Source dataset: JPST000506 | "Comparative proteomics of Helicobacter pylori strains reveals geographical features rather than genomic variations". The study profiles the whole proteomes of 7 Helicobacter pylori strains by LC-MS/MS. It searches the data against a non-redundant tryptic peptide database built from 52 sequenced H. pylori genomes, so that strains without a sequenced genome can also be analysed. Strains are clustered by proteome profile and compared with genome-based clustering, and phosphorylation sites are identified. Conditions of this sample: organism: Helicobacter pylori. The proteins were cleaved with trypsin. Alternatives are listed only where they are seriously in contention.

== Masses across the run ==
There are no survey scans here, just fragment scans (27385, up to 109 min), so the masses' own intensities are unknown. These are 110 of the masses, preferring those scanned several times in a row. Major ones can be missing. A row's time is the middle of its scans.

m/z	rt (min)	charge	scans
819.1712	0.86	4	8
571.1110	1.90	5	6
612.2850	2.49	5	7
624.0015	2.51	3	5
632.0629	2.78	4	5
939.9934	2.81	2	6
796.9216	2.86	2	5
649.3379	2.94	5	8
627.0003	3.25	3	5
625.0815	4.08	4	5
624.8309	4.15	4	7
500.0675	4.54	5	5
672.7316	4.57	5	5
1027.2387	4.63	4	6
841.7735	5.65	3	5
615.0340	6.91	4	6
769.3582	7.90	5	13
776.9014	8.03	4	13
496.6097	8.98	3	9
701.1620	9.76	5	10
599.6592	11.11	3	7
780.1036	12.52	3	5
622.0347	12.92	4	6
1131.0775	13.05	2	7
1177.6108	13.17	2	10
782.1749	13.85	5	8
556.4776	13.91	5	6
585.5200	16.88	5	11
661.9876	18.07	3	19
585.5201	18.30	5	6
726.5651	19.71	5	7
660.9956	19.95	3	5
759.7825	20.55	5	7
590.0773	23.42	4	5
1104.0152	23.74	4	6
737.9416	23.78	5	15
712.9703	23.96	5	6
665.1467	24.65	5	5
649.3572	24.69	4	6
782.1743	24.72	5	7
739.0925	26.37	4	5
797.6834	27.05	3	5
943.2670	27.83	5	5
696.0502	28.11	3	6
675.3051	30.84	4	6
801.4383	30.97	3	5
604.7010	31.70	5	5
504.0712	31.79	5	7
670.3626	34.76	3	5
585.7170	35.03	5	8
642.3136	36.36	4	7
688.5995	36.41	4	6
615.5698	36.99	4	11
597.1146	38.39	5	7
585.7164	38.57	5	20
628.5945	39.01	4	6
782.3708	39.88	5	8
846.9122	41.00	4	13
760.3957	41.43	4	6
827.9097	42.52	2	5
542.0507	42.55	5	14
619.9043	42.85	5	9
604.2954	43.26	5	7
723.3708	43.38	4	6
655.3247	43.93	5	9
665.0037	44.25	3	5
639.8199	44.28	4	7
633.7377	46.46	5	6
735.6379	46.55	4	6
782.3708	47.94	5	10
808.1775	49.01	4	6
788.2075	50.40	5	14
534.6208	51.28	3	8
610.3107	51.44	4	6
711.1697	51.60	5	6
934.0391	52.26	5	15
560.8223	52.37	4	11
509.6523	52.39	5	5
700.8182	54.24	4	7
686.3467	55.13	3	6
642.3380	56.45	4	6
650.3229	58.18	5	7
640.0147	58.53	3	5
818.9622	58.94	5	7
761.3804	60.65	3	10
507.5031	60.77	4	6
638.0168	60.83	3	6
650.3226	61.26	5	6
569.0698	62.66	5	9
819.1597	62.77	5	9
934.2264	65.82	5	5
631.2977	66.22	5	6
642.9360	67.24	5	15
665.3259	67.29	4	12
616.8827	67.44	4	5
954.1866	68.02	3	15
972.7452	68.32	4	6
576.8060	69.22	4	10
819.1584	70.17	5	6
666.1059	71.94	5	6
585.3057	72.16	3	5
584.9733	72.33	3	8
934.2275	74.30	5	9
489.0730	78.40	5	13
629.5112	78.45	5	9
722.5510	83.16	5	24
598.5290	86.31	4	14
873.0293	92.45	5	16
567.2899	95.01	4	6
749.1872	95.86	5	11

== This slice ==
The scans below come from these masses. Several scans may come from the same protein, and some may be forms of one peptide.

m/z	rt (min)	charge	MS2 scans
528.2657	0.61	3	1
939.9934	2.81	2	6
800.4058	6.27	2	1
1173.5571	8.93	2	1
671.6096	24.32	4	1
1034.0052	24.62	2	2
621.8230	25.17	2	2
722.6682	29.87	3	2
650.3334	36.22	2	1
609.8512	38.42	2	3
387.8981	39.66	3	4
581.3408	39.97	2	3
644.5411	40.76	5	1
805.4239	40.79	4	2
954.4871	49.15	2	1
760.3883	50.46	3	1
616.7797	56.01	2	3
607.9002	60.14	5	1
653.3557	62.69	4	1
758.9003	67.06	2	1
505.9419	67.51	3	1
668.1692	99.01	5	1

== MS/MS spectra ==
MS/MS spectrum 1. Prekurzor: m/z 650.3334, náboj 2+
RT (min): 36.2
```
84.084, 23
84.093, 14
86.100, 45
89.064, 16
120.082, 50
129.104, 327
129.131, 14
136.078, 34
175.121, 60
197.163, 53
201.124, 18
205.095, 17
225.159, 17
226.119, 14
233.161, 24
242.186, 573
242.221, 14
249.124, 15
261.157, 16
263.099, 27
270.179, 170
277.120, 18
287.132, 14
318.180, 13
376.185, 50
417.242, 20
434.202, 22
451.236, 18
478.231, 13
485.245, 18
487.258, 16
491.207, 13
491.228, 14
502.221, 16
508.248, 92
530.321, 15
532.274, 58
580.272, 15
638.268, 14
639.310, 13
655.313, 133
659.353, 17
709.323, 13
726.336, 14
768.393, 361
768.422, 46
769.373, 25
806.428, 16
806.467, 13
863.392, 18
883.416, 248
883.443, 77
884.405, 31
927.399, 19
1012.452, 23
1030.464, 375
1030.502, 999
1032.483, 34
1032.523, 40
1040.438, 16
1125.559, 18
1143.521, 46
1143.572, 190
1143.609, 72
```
Annotation:
175.121,y1
451.236,y3
508.248,y4
655.313,y5
768.393,y6
883.443,y7
1030.502,y8
1143.572,y9
270.179,b2
417.242,b3
532.274,b4
1125.559,b9
287.132,y2-NH3
434.202,y3-NH3
491.228,y4-NH3
376.185,y6-NH3^2+
129.104,a1
242.186,a2
205.095,internal FG
261.157,internal LF
263.099,internal FD
318.180,internal LFG
120.082,Imm-F
Likeliest peptide: [Carbamidomethyl]-VLFDLFGFER
P(correct): 90%
Protein: a variant or close relative of Threonine synthase (thrC, O24924)

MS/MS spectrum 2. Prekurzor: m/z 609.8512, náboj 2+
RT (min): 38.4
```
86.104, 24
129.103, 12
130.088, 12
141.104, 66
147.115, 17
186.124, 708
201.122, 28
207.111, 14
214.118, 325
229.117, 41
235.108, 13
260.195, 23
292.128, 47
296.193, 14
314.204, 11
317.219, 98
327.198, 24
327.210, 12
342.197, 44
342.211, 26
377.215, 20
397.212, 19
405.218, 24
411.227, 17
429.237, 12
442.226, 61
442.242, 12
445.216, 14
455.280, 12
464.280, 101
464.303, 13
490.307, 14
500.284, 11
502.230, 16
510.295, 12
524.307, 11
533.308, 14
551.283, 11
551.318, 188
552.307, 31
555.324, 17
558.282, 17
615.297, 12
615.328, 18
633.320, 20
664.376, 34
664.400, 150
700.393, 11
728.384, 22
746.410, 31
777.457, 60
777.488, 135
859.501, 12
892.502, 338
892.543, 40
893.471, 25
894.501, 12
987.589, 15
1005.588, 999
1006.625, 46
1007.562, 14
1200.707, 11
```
Annotation:
147.115,y1
260.195,y2
317.219,y3
464.280,y4
551.318,y5
664.400,y6
777.488,y7
892.502,y8
1005.588,y9
214.118,b2
327.198,b3
442.226,b4
555.324,b5
129.103,y1-H2O
130.088,y1-NH3
533.308,y5-H2O
987.589,y9-H2O
186.124,a2
201.122,internal LS
207.111,internal SF-CO
229.117,internal LD
235.108,internal SF
292.128,internal SFG
296.193,internal LLS-H2O
314.204,internal LLS
Likeliest peptide: [Carbamidomethyl]-GVLDLLSFGLK
P(correct): 65%
Protein: a variant or close relative of Polyisoprenoid-binding protein (B0X69_06915, A0A0B2F0K8), if the peptide is right

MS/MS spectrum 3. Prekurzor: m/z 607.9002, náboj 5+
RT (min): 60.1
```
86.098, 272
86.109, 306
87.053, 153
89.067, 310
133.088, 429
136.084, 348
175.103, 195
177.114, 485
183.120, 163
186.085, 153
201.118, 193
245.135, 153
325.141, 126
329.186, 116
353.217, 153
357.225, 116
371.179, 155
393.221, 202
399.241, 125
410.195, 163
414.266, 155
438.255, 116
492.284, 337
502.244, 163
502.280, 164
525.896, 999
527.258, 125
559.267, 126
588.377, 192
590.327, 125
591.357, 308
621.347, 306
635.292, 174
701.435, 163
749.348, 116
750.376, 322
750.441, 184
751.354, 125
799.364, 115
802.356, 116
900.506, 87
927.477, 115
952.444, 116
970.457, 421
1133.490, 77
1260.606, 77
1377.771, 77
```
Annotation:
393.221,y3
492.284,y4
621.347,y5
750.376,y6
970.457,y8
329.186,b4
952.444,y8-H2O
927.477,b10-H2O
86.098,Imm-L/I
Likeliest peptide: GLSAISLSTDTSALTAIANDYGYEEVFAR
P(correct): 30%
Alternative assignments: GLSALSLSTDTSALTAIANDYGYEEVFAR [30%]
Protein: Phosphoheptose isomerase (gmhA, A0AAE7TS45), if the peptide is right

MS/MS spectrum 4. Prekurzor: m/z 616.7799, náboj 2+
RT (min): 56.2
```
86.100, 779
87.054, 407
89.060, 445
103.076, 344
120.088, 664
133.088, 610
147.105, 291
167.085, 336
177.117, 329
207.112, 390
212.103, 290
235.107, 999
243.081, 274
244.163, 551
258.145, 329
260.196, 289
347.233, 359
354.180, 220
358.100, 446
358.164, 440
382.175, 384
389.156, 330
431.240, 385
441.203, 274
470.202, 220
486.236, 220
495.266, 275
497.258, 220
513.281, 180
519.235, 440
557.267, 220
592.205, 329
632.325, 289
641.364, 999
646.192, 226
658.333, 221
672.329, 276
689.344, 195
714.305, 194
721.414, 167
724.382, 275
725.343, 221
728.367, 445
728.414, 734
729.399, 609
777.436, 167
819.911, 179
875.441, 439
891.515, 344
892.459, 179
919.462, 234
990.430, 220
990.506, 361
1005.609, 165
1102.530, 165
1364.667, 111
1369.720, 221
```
Annotation:
260.196,y2
347.233,y3
641.364,y5
990.506,y8
243.081,b2
358.100,b3
592.205,b5
Likeliest peptide: [Gln->pyro-Glu]-QMDFSFFSLK
P(correct): 99%
Protein: OriC activity response regulator (HK440_03015, A0A2T6NZ40)

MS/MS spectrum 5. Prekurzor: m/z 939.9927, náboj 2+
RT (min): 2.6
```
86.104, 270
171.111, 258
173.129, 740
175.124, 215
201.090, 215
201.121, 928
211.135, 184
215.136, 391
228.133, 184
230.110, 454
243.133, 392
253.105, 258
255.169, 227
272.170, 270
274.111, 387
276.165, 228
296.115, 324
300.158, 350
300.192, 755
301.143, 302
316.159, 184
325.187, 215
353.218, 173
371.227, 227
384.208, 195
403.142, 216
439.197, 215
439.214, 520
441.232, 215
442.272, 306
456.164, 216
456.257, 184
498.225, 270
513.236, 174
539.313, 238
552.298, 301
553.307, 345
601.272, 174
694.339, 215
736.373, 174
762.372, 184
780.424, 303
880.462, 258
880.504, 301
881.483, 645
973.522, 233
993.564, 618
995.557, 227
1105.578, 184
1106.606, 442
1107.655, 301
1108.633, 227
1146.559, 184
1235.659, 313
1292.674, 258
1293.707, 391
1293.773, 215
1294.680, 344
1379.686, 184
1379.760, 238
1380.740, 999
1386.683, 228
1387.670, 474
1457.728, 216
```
Annotation:
439.214,y3
552.298,y4
880.462,y7
993.564,y8
1235.659,y10
1379.760,y12
201.121,b2
300.192,b3
371.227,b4
353.218,b4-H2O
173.129,a2
403.142,internal ESGE
Likeliest peptide: SIVAESGELITQVLYEK
P(correct): 99%
Protein: Diaminopimelate decarboxylase (lysA, B4XMC6)

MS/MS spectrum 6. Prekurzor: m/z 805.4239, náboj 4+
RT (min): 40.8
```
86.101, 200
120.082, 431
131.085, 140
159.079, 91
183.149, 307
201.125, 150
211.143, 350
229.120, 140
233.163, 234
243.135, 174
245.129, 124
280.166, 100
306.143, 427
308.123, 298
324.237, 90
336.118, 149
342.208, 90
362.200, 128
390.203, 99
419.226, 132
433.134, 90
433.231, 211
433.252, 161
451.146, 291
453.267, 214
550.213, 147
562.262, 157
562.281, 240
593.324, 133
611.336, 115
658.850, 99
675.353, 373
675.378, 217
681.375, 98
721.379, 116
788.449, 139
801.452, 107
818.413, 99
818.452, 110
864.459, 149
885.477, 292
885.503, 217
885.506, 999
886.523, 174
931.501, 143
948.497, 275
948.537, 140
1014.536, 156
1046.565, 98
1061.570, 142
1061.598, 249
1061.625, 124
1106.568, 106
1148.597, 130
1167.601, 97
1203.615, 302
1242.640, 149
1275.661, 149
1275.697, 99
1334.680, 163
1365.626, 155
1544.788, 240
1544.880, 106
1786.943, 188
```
Annotation:
362.200,y3
562.281,y5
675.378,y6
788.449,y7
885.503,y8
1014.536,y9
1242.640,y11
159.079,b2
306.143,b3
419.226,b4
1046.565,b19^2+
1167.601,b21^2+
390.203,internal FLE
453.267,internal LEPI
611.336,internal PIIEAS
120.082,Imm-F
Likeliest peptide: SAFLEPISVHFHIGSQLLDLEPIIEASQK
P(correct): 90%
Protein: a variant or close relative of Diaminopimelate decarboxylase (lysA, B4XMC6)

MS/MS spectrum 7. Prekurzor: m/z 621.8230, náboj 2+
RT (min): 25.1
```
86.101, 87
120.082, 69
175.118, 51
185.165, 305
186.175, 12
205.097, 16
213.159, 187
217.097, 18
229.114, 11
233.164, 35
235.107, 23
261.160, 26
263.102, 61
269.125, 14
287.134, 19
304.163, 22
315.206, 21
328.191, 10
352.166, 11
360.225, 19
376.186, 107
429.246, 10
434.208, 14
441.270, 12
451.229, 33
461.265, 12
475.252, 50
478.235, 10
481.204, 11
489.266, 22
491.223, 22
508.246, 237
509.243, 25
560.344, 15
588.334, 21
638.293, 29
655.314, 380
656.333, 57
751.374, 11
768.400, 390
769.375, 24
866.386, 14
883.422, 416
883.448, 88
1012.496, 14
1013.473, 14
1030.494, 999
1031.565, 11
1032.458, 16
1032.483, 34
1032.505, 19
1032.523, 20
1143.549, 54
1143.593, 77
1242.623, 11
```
Compared with scan 1, this peptide measures about 57.02 Da lighter. The peaks in common include scan 1's y1, y3, y4, y5, y6, y8 and y9. Moved by the same mass: that scan's b2 to 213.159, b3 to 360.225, b4 to 475.252.
Annotation:
175.118,y1
304.163,y2
451.229,y3
508.246,y4
655.314,y5
768.400,y6
883.422,y7
1030.494,y8
1143.593,y9
213.159,b2
360.225,b3
475.252,b4
588.334,b5
287.134,y2-NH3
434.208,y3-NH3
491.223,y4-NH3
638.293,y5-NH3
751.374,y6-NH3
376.186,y6-NH3^2+
866.386,y7-NH3
1012.496,y8-H2O
1013.473,y8-NH3
185.165,a2
560.344,a5
205.097,internal FG
233.164,internal LF-CO
235.107,internal FD-CO
261.160,internal LF
263.102,internal FD
352.166,internal FGF
481.204,internal FGFE
489.266,internal LFDL
120.082,Imm-F
Likeliest peptide: VLFDLFGFER
P(correct): 99%
Protein: a variant or close relative of Threonine synthase (thrC, O24924)

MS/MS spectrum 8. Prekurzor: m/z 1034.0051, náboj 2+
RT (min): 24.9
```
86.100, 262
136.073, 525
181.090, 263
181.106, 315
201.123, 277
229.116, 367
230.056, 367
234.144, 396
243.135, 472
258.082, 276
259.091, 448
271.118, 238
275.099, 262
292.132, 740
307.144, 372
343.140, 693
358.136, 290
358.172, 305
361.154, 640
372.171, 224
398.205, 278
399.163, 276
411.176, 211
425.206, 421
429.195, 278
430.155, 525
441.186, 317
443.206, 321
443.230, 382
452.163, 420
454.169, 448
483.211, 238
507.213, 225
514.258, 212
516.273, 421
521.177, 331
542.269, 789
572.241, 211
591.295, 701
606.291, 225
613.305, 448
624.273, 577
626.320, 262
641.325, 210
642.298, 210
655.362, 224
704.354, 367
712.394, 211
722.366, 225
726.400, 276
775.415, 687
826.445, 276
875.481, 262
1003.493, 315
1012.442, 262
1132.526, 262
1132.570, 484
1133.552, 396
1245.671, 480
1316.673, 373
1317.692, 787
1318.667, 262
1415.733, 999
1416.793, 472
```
Annotation:
234.144,y2
591.295,y5
775.415,y7
1132.570,y10
1245.671,y11
1316.673,y12
292.132,b2
452.163,b3
275.099,b2-NH3
521.177,b4-H2O
343.140,internal C[Carbamidomethyl]SI-H2O
361.154,internal C[Carbamidomethyl]SI
429.195,internal EEVA
136.073,Imm-Y
Likeliest peptide: YQC[Carbamidomethyl]SIVAIEEVALEEVSK
P(correct): 90%
Protein: UTP--glucose-1-phosphate uridylyltransferase (galU, A0A0K9MLR4)

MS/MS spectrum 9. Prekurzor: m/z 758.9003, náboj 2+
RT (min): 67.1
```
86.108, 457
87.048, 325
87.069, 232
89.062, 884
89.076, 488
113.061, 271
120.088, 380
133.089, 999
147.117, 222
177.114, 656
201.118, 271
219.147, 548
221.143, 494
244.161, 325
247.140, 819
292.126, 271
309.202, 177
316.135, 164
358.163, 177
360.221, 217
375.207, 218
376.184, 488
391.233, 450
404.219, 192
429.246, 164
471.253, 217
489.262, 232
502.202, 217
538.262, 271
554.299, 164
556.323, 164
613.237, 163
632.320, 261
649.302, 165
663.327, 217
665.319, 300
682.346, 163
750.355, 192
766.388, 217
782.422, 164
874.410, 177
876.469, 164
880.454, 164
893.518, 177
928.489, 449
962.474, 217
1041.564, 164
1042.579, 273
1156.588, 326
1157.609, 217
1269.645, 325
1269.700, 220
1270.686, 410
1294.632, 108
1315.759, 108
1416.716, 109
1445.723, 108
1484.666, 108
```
Annotation:
147.117,y1
244.161,y2
391.233,y3
554.299,y4
782.422,y6
1042.579,y8
1157.609,y9
1270.686,y10
247.140,b2
219.147,a2
Likeliest peptide: VFLDLFVQ[Deamidated]YFPK
P(correct): 90%
Protein: Protein hydE (F7218_07505, A0A7K1P1W0)

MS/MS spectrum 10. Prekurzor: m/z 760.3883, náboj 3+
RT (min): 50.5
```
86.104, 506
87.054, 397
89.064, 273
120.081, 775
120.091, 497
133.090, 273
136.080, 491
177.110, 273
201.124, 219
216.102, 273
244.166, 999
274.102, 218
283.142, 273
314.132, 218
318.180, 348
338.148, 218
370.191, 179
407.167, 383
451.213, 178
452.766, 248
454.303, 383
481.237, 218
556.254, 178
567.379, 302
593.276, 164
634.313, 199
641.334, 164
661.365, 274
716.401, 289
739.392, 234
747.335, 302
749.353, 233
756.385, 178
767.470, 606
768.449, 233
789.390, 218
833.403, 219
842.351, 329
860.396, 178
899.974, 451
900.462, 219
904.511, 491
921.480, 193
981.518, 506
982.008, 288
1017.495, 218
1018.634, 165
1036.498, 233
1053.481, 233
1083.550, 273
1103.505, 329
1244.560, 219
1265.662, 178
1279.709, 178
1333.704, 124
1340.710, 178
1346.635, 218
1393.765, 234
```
Annotation:
244.166,y2
454.303,y4
567.379,y5
767.470,y7
904.511,y8
452.766,y8^2+
1279.709,y11
899.974,y15^2+
981.518,y16^2+
1083.550,y18^2+
318.180,b3
481.237,b4
1244.560,b10-H2O
338.148,internal HAE
87.054,Imm-N
120.081,Imm-F
Likeliest peptide: LGFYENYLDFIHAELPLPK
P(correct): 99%
Protein: OriC activity response regulator (HK440_03015, A0A2T6NZ40)

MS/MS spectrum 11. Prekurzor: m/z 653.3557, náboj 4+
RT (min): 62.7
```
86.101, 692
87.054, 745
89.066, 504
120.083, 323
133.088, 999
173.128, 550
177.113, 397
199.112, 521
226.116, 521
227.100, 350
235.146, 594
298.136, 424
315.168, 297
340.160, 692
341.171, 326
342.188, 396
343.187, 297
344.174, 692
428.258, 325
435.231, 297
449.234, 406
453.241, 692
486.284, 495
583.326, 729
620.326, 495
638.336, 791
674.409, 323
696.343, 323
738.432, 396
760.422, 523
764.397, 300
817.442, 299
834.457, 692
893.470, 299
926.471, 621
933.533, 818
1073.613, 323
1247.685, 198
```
Annotation: none
Likeliest peptide: none found

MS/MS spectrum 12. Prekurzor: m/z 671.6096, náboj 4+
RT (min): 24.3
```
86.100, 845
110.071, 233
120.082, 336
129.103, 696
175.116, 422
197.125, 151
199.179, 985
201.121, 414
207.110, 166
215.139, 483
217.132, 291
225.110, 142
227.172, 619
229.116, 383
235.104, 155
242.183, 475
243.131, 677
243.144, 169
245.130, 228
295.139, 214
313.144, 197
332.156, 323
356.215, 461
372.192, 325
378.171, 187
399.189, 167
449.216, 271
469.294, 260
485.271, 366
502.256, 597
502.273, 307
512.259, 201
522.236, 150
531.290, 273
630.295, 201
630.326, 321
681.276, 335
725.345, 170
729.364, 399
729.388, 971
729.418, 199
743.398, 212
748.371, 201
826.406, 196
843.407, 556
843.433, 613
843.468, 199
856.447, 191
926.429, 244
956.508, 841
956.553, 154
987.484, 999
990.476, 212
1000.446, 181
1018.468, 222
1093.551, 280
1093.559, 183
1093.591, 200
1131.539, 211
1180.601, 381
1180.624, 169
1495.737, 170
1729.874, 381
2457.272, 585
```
Annotation:
175.116,y1
531.290,y4
729.388,y6
843.433,y7
956.508,y8
1093.559,y9
1180.601,y10
1495.737,y13
748.371,y13^2+
1729.874,y15
987.484,y17^2+
2457.272,y21
227.172,b2
356.215,b3
469.294,b4
826.406,y7-NH3
199.179,a2
201.121,internal LS
207.110,internal FS-CO
215.139,internal LE-CO
229.116,internal DL
235.104,internal FS
242.183,internal LK
243.131,internal LE
332.156,internal PFS
110.071,Imm-H
120.082,Imm-F
Likeliest peptide: LLELLKPFSFSDLSHLNPTQLDR
P(correct): 99%
Protein: Glutamate--tRNA ligase (gltX, A0AAE7TSF7)

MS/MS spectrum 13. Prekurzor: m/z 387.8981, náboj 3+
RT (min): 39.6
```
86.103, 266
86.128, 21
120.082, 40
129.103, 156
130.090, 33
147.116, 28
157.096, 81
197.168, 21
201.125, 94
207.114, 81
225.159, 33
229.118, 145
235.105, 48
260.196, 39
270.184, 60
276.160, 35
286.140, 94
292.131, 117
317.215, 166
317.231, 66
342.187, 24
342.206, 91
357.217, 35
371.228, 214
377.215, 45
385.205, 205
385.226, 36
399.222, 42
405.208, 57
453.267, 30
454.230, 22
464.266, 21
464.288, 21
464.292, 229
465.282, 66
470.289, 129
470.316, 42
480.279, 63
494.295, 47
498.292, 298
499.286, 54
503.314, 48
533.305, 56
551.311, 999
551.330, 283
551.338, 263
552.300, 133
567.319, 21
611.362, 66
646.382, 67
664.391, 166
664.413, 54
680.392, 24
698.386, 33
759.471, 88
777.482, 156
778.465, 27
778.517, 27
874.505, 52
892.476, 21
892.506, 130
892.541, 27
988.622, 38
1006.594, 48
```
Annotation:
260.196,y2
317.215,y3
464.288,y4
551.311,y5
276.160,y5^2+
664.413,y6
777.482,y7
892.506,y8
157.096,b2
270.184,b3
385.205,b4
498.292,b5
611.362,b6
533.305,y5-H2O
646.382,y6-H2O
759.471,y7-H2O
874.505,y8-H2O
494.295,y9-H2O^2+
480.279,b5-H2O
680.392,b7-H2O
129.103,a2
207.114,internal SF-CO
229.118,internal LD
235.105,internal SF
405.208,internal LSFG
120.082,Imm-F
Likeliest peptide: GVLDLLSFGLK
P(correct): 99%
Protein: a variant or close relative of Polyisoprenoid-binding protein (B0X69_06915, A0A0B2F0K8)

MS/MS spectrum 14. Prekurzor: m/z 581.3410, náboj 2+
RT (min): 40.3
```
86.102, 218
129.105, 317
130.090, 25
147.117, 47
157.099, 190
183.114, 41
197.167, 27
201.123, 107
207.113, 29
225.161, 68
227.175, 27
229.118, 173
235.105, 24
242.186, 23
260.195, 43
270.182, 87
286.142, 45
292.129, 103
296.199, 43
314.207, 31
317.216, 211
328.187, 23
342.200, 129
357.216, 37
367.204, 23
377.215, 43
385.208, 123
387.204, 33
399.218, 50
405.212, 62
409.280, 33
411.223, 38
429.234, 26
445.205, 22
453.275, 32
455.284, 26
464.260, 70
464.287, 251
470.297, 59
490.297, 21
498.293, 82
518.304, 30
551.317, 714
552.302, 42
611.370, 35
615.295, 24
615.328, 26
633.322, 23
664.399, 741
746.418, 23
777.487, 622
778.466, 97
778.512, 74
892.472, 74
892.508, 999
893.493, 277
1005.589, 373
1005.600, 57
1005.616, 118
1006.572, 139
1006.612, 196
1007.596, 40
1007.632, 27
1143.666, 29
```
Same neutral mass as scan 13, at another charge. Shared peaks include scan 13's b6, y2, y3, y4, y5, y6, y7 and y8.
Annotation:
260.195,y2
317.216,y3
464.287,y4
551.317,y5
664.399,y6
777.487,y7
892.508,y8
1005.600,y9
157.099,b2
270.182,b3
385.208,b4
498.293,b5
611.370,b6
367.204,b4-H2O
129.105,a2
242.186,a3
470.297,a5
183.114,internal LS-H2O
201.123,internal LS
227.175,internal LL
229.118,internal LD
292.129,internal SFG
296.199,internal LLS-H2O
314.207,internal LLS
328.187,internal VLD
342.200,internal LDL
405.212,internal LSFG
429.234,internal DLLS
455.284,internal LDLL
Likeliest peptide: GVLDLLSFGLK
P(correct): 99%
Protein: a variant or close relative of Polyisoprenoid-binding protein (B0X69_06915, A0A0B2F0K8)

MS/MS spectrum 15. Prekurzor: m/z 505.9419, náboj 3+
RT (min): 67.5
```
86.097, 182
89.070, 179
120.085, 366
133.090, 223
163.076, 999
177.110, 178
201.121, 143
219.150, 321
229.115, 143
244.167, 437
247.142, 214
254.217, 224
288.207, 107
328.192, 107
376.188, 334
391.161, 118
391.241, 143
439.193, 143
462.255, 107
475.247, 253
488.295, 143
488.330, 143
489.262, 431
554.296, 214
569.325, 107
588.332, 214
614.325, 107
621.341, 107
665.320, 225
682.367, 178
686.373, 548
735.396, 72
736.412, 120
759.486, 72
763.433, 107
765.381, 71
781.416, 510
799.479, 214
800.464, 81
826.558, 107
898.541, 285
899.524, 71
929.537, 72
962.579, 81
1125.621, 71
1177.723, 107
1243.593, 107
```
Relative to scan 9, the neutral mass is about 0.98 Da lighter. Recurring here: that scan's b2, y2, y3 and y4.
Annotation:
244.167,y2
391.241,y3
554.296,y4
682.367,y5
781.416,y6
247.142,b2
475.247,b4
588.332,b5
735.396,b6
665.320,y5-NH3
219.150,a2
439.193,internal QYF
489.262,internal FLDL
86.097,Imm-L/I
Likeliest peptide: VFLDLFVQYFPK
P(correct): 99%
Protein: Protein hydE (F7218_07505, A0A7K1P1W0)

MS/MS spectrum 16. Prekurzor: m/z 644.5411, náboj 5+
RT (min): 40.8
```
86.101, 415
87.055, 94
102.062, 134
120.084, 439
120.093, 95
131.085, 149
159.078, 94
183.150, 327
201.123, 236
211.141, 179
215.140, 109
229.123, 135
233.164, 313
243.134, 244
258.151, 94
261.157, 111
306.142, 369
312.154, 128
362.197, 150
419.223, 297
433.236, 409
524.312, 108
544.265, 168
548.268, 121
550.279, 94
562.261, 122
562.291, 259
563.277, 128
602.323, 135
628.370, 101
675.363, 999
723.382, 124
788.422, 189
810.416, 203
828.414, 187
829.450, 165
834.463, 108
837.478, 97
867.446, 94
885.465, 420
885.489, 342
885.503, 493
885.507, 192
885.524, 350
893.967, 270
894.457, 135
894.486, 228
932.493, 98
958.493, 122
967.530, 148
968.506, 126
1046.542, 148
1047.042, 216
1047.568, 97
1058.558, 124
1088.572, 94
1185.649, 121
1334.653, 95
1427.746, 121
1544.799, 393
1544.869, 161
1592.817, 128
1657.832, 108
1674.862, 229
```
Same neutral mass as scan 6, in a different charge state and at about the same time. Shared peaks include scan 6's b2, b3, b4, b19^2+, y3, y5, y6 and y8.
Annotation:
362.197,y3
433.236,y4
562.291,y5
675.363,y6
885.503,y8
159.078,b2
306.142,b3
419.223,b4
548.268,b5
932.493,b17^2+
1046.542,b19^2+
544.265,y5-H2O
867.446,b16-NH3^2+
1047.042,b19^2+ isotope
Likeliest peptide: SAFLEPISVHFHIGSQLLDLEPIIEASQK
P(correct): 90%
Protein: a variant or close relative of Diaminopimelate decarboxylase (lysA, B4XMC6)

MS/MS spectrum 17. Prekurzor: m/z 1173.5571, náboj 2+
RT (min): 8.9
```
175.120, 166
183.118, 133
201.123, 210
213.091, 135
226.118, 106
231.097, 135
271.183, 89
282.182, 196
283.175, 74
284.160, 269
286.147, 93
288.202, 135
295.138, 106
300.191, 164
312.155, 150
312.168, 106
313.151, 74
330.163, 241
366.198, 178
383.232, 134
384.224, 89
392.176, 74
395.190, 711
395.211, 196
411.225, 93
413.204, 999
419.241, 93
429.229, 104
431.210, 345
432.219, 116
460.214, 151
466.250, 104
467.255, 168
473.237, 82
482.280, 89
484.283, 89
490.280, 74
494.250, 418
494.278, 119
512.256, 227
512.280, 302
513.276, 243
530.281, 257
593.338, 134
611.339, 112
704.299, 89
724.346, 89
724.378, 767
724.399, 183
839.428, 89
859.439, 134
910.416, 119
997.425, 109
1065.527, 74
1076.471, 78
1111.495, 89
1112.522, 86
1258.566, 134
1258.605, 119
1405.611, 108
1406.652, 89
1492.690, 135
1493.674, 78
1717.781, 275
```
Annotation:
175.120,y1
288.202,y2
419.241,y3
490.280,y4
724.378,y6
1258.605,y11
1492.690,y13
1717.781,y16
231.097,b2
330.163,b3
431.210,b4
530.281,b5
213.091,b2-H2O
312.155,b3-H2O
413.204,b4-H2O
512.280,b5-H2O
611.339,b6-H2O
226.118,internal PGA
282.182,internal VTV-H2O
300.191,internal VTV
313.151,internal PGAS
Likeliest peptide: ETVTVVPGASFFNSADSFAMIR
P(correct): 99%
Protein: a variant or close relative of Succinyl-CoA:3-ketoacid coenzyme A transferase subunit B (scoB, P56007)

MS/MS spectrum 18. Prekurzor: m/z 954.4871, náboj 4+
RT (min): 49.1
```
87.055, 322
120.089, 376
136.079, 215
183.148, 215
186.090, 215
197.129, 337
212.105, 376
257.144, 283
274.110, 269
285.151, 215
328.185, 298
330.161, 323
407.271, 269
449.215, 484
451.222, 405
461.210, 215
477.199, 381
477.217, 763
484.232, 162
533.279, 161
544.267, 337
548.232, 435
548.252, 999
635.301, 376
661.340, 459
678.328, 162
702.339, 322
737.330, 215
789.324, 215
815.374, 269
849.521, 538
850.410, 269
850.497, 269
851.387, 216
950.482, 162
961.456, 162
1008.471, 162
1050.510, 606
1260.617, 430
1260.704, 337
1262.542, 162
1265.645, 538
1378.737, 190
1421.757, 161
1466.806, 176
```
Annotation: none
Likeliest peptide: none found

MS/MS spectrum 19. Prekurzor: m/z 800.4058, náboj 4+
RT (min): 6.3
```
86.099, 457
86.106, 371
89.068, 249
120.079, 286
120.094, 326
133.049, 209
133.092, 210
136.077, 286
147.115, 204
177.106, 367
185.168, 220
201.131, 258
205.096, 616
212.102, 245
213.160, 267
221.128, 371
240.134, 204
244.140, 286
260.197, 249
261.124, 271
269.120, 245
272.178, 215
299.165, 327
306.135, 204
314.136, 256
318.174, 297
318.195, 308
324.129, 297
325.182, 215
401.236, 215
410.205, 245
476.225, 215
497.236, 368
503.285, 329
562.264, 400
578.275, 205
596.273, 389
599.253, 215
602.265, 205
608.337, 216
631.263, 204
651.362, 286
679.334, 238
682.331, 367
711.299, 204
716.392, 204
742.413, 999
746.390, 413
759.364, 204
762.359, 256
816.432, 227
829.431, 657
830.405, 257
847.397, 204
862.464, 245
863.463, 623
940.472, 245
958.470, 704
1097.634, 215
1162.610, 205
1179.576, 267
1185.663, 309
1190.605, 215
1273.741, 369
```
Annotation:
147.115,y1
742.413,y7
829.431,y8
958.470,y9
940.472,y17^2+
205.096,b2
816.432,b15^2+
651.362,b12-H2O^2+
314.136,internal ESP
497.236,internal PNGLD
86.099,Imm-L/I
120.079,Imm-F
136.077,Imm-Y
Likeliest peptide: GFLVTFGINIEKPNTEFGYIESPNGLDVK
P(correct): 90%
Protein: mannose-1-phosphate guanylyltransferase (HG562_00220, A0AAE7TRU3)

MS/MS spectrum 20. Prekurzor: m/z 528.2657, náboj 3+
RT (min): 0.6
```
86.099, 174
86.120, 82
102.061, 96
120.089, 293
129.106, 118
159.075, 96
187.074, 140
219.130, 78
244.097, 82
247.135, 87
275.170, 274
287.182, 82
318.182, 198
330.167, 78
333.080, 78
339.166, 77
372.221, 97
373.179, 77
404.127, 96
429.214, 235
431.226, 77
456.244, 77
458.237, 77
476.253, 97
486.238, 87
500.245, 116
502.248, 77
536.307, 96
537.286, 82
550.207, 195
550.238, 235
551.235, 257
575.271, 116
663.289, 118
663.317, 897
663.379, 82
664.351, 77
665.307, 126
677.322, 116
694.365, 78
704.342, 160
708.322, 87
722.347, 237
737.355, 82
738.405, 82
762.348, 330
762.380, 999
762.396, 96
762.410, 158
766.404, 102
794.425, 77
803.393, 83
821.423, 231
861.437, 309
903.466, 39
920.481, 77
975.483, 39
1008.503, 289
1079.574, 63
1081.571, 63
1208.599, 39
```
Annotation:
275.170,y3
550.238,y5
663.317,y6
762.380,y7
861.437,y8
431.226,y8^2+
1008.503,y9
1079.574,y10
187.074,b2
244.097,b3
722.347,b7
821.423,b8
920.481,b9
373.179,y4-NH3
1208.599,y11-H2O
339.166,b4-H2O
486.238,b5-H2O
704.342,b7-H2O
803.393,b8-H2O
159.075,a2
318.182,internal GLF
86.099,Imm-L/I
Likeliest peptide: GEGLFAFVVLC[Carbamidomethyl]DGAK
P(correct): 99%
Protein: Acetyl-coenzyme A synthetase (acsA, O25686)

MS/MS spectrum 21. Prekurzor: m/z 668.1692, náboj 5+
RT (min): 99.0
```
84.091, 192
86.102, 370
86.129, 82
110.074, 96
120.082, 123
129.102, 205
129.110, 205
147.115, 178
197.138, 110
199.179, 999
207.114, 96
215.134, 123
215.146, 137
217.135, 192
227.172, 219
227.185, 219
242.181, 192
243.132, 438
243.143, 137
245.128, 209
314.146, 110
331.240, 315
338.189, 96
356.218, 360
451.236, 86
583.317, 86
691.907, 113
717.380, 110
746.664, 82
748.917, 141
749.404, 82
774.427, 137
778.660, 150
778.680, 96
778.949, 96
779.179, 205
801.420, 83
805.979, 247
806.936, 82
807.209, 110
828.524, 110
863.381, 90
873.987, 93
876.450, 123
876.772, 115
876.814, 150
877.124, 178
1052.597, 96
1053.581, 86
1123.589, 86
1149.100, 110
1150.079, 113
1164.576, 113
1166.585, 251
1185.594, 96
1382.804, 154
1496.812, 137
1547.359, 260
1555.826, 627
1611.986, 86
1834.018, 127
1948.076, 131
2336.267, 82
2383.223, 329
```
Against scan 12, this peptide measures about 653.40 Da heavier. The peaks in common include scan 12's b2 and b3. Shifted by that mass: scan 12's y1 to 828.524 (y7 here), y6 to 1382.804 (y12 here), y7 to 1496.812 (y13 here), y10 to 1834.018 (y16 here).
Annotation:
147.115,y1
331.240,y3
828.524,y7
1382.804,y12
691.907,y12^2+
1496.812,y13
748.917,y13^2+
873.987,y15^2+
1834.018,y16
2383.223,y21
876.450,y23^3+
1555.826,y27^2+
227.172,b2
356.218,b3
129.102,y1-H2O
1547.359,y27-NH3^2+
199.179,a2
110.074,Imm-H
120.082,Imm-F
Likeliest peptide: LLELLKPFSFSDLSHLNPTQLDRLLDALK
P(correct): 90%
Protein: Glutamate--tRNA ligase (gltX, A0AAE7TSF7)

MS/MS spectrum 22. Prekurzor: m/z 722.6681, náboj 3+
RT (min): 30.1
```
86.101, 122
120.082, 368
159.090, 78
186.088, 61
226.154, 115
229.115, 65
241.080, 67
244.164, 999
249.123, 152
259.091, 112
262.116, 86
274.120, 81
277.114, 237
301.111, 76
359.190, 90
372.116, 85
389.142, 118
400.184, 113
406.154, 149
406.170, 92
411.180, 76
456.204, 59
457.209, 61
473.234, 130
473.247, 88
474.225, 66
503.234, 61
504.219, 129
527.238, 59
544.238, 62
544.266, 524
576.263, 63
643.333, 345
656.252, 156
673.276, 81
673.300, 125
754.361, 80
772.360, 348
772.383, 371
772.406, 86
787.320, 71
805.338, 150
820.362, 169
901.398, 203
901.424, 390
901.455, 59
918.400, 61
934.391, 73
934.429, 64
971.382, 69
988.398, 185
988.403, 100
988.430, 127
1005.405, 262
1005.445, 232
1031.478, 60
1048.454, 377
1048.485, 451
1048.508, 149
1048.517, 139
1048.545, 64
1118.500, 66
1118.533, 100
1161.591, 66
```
Annotation:
244.164,y2
359.190,y3
473.234,y4
544.266,y5
643.333,y6
772.383,y7
901.424,y8
1048.485,y9
1161.591,y10
274.120,b2
389.142,b3
673.300,b6
820.362,b7
934.391,b8
1005.445,b9
1118.533,b10
226.154,y2-H2O
456.204,y4-NH3
527.238,y5-NH3
754.361,y7-H2O
1031.478,y9-NH3
988.403,b9-NH3
186.088,internal NA
241.080,internal EE-H2O
259.091,internal EE
262.116,internal NF
400.184,internal DLGN
120.082,Imm-F
159.090,Imm-W
Likeliest peptide: WSDLGNFNALFEEVANDPK
P(correct): 99%
Protein: mannose-1-phosphate guanylyltransferase (HG562_00220, A0AAE7TRU3)

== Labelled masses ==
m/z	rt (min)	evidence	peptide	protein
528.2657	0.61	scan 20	GEGLFAFVVLC[Carbamidomethyl]DGAK	acsA
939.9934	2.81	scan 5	SIVAESGELITQVLYEK	lysA
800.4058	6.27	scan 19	GFLVTFGINIEKPNTEFGYIESPNGLDVK	mannose-1-phosphate guanylyltransferase (A0AAE7TRU3)
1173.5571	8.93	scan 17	ETVTVVPGASFFNSADSFAMIR	a variant or close relative of scoB
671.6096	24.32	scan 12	LLELLKPFSFSDLSHLNPTQLDR	gltX
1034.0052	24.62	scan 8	YQC[Carbamidomethyl]SIVAIEEVALEEVSK	galU
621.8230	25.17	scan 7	VLFDLFGFER	a variant or close relative of thrC
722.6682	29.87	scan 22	WSDLGNFNALFEEVANDPK	mannose-1-phosphate guanylyltransferase (A0AAE7TRU3)
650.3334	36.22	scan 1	[Carbamidomethyl]-VLFDLFGFER	a variant or close relative of thrC
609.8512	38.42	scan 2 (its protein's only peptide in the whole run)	[Carbamidomethyl]-GVLDLLSFGLK (uncertain)	a variant or close relative of Polyisoprenoid-binding protein (A0A0B2F0K8), if the peptide is right (rests on one peptide)
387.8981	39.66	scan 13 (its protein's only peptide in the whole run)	GVLDLLSFGLK	a variant or close relative of Polyisoprenoid-binding protein (A0A0B2F0K8) (rests on one peptide)
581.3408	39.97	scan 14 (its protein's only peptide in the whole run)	GVLDLLSFGLK	a variant or close relative of Polyisoprenoid-binding protein (A0A0B2F0K8) (rests on one peptide)
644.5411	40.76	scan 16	SAFLEPISVHFHIGSQLLDLEPIIEASQK	a variant or close relative of lysA
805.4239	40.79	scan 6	SAFLEPISVHFHIGSQLLDLEPIIEASQK	a variant or close relative of lysA
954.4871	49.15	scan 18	unlabelled	-
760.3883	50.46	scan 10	LGFYENYLDFIHAELPLPK	OriC activity response regulator (A0A2T6NZ40)
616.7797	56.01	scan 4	[Gln->pyro-Glu]-QMDFSFFSLK	OriC activity response regulator (A0A2T6NZ40)
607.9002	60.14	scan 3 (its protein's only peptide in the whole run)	GLSAISLSTDTSALTAIANDYGYEEVFAR (only a guess)	gmhA, if the peptide is right (rests on one peptide)
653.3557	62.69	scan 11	unlabelled	-
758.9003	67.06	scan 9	VFLDLFVQ[Deamidated]YFPK	Protein hydE (A0A7K1P1W0)
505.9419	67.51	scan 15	VFLDLFVQYFPK	Protein hydE (A0A7K1P1W0)
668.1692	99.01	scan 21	LLELLKPFSFSDLSHLNPTQLDRLLDALK	gltX

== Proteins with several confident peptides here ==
- Scans 4 and 10: 2 peptides of OriC activity response regulator (HK440_03015, A0A2T6NZ40). These scans cover residues 118-136 and 166-175 of its 298 residues.
- Scans 5, 6 and 16: 2 peptides of Diaminopimelate decarboxylase (lysA, B4XMC6) or of its close relatives.
- Scans 12 and 21: 2 peptides of Glutamate--tRNA ligase (gltX, A0AAE7TSF7). These scans cover residues 320-348 of its 463 residues.
- Scans 19 and 22: 2 peptides of mannose-1-phosphate guanylyltransferase (HG562_00220, A0AAE7TRU3). These scans cover residues 134-162 and 264-282 of its 470 residues.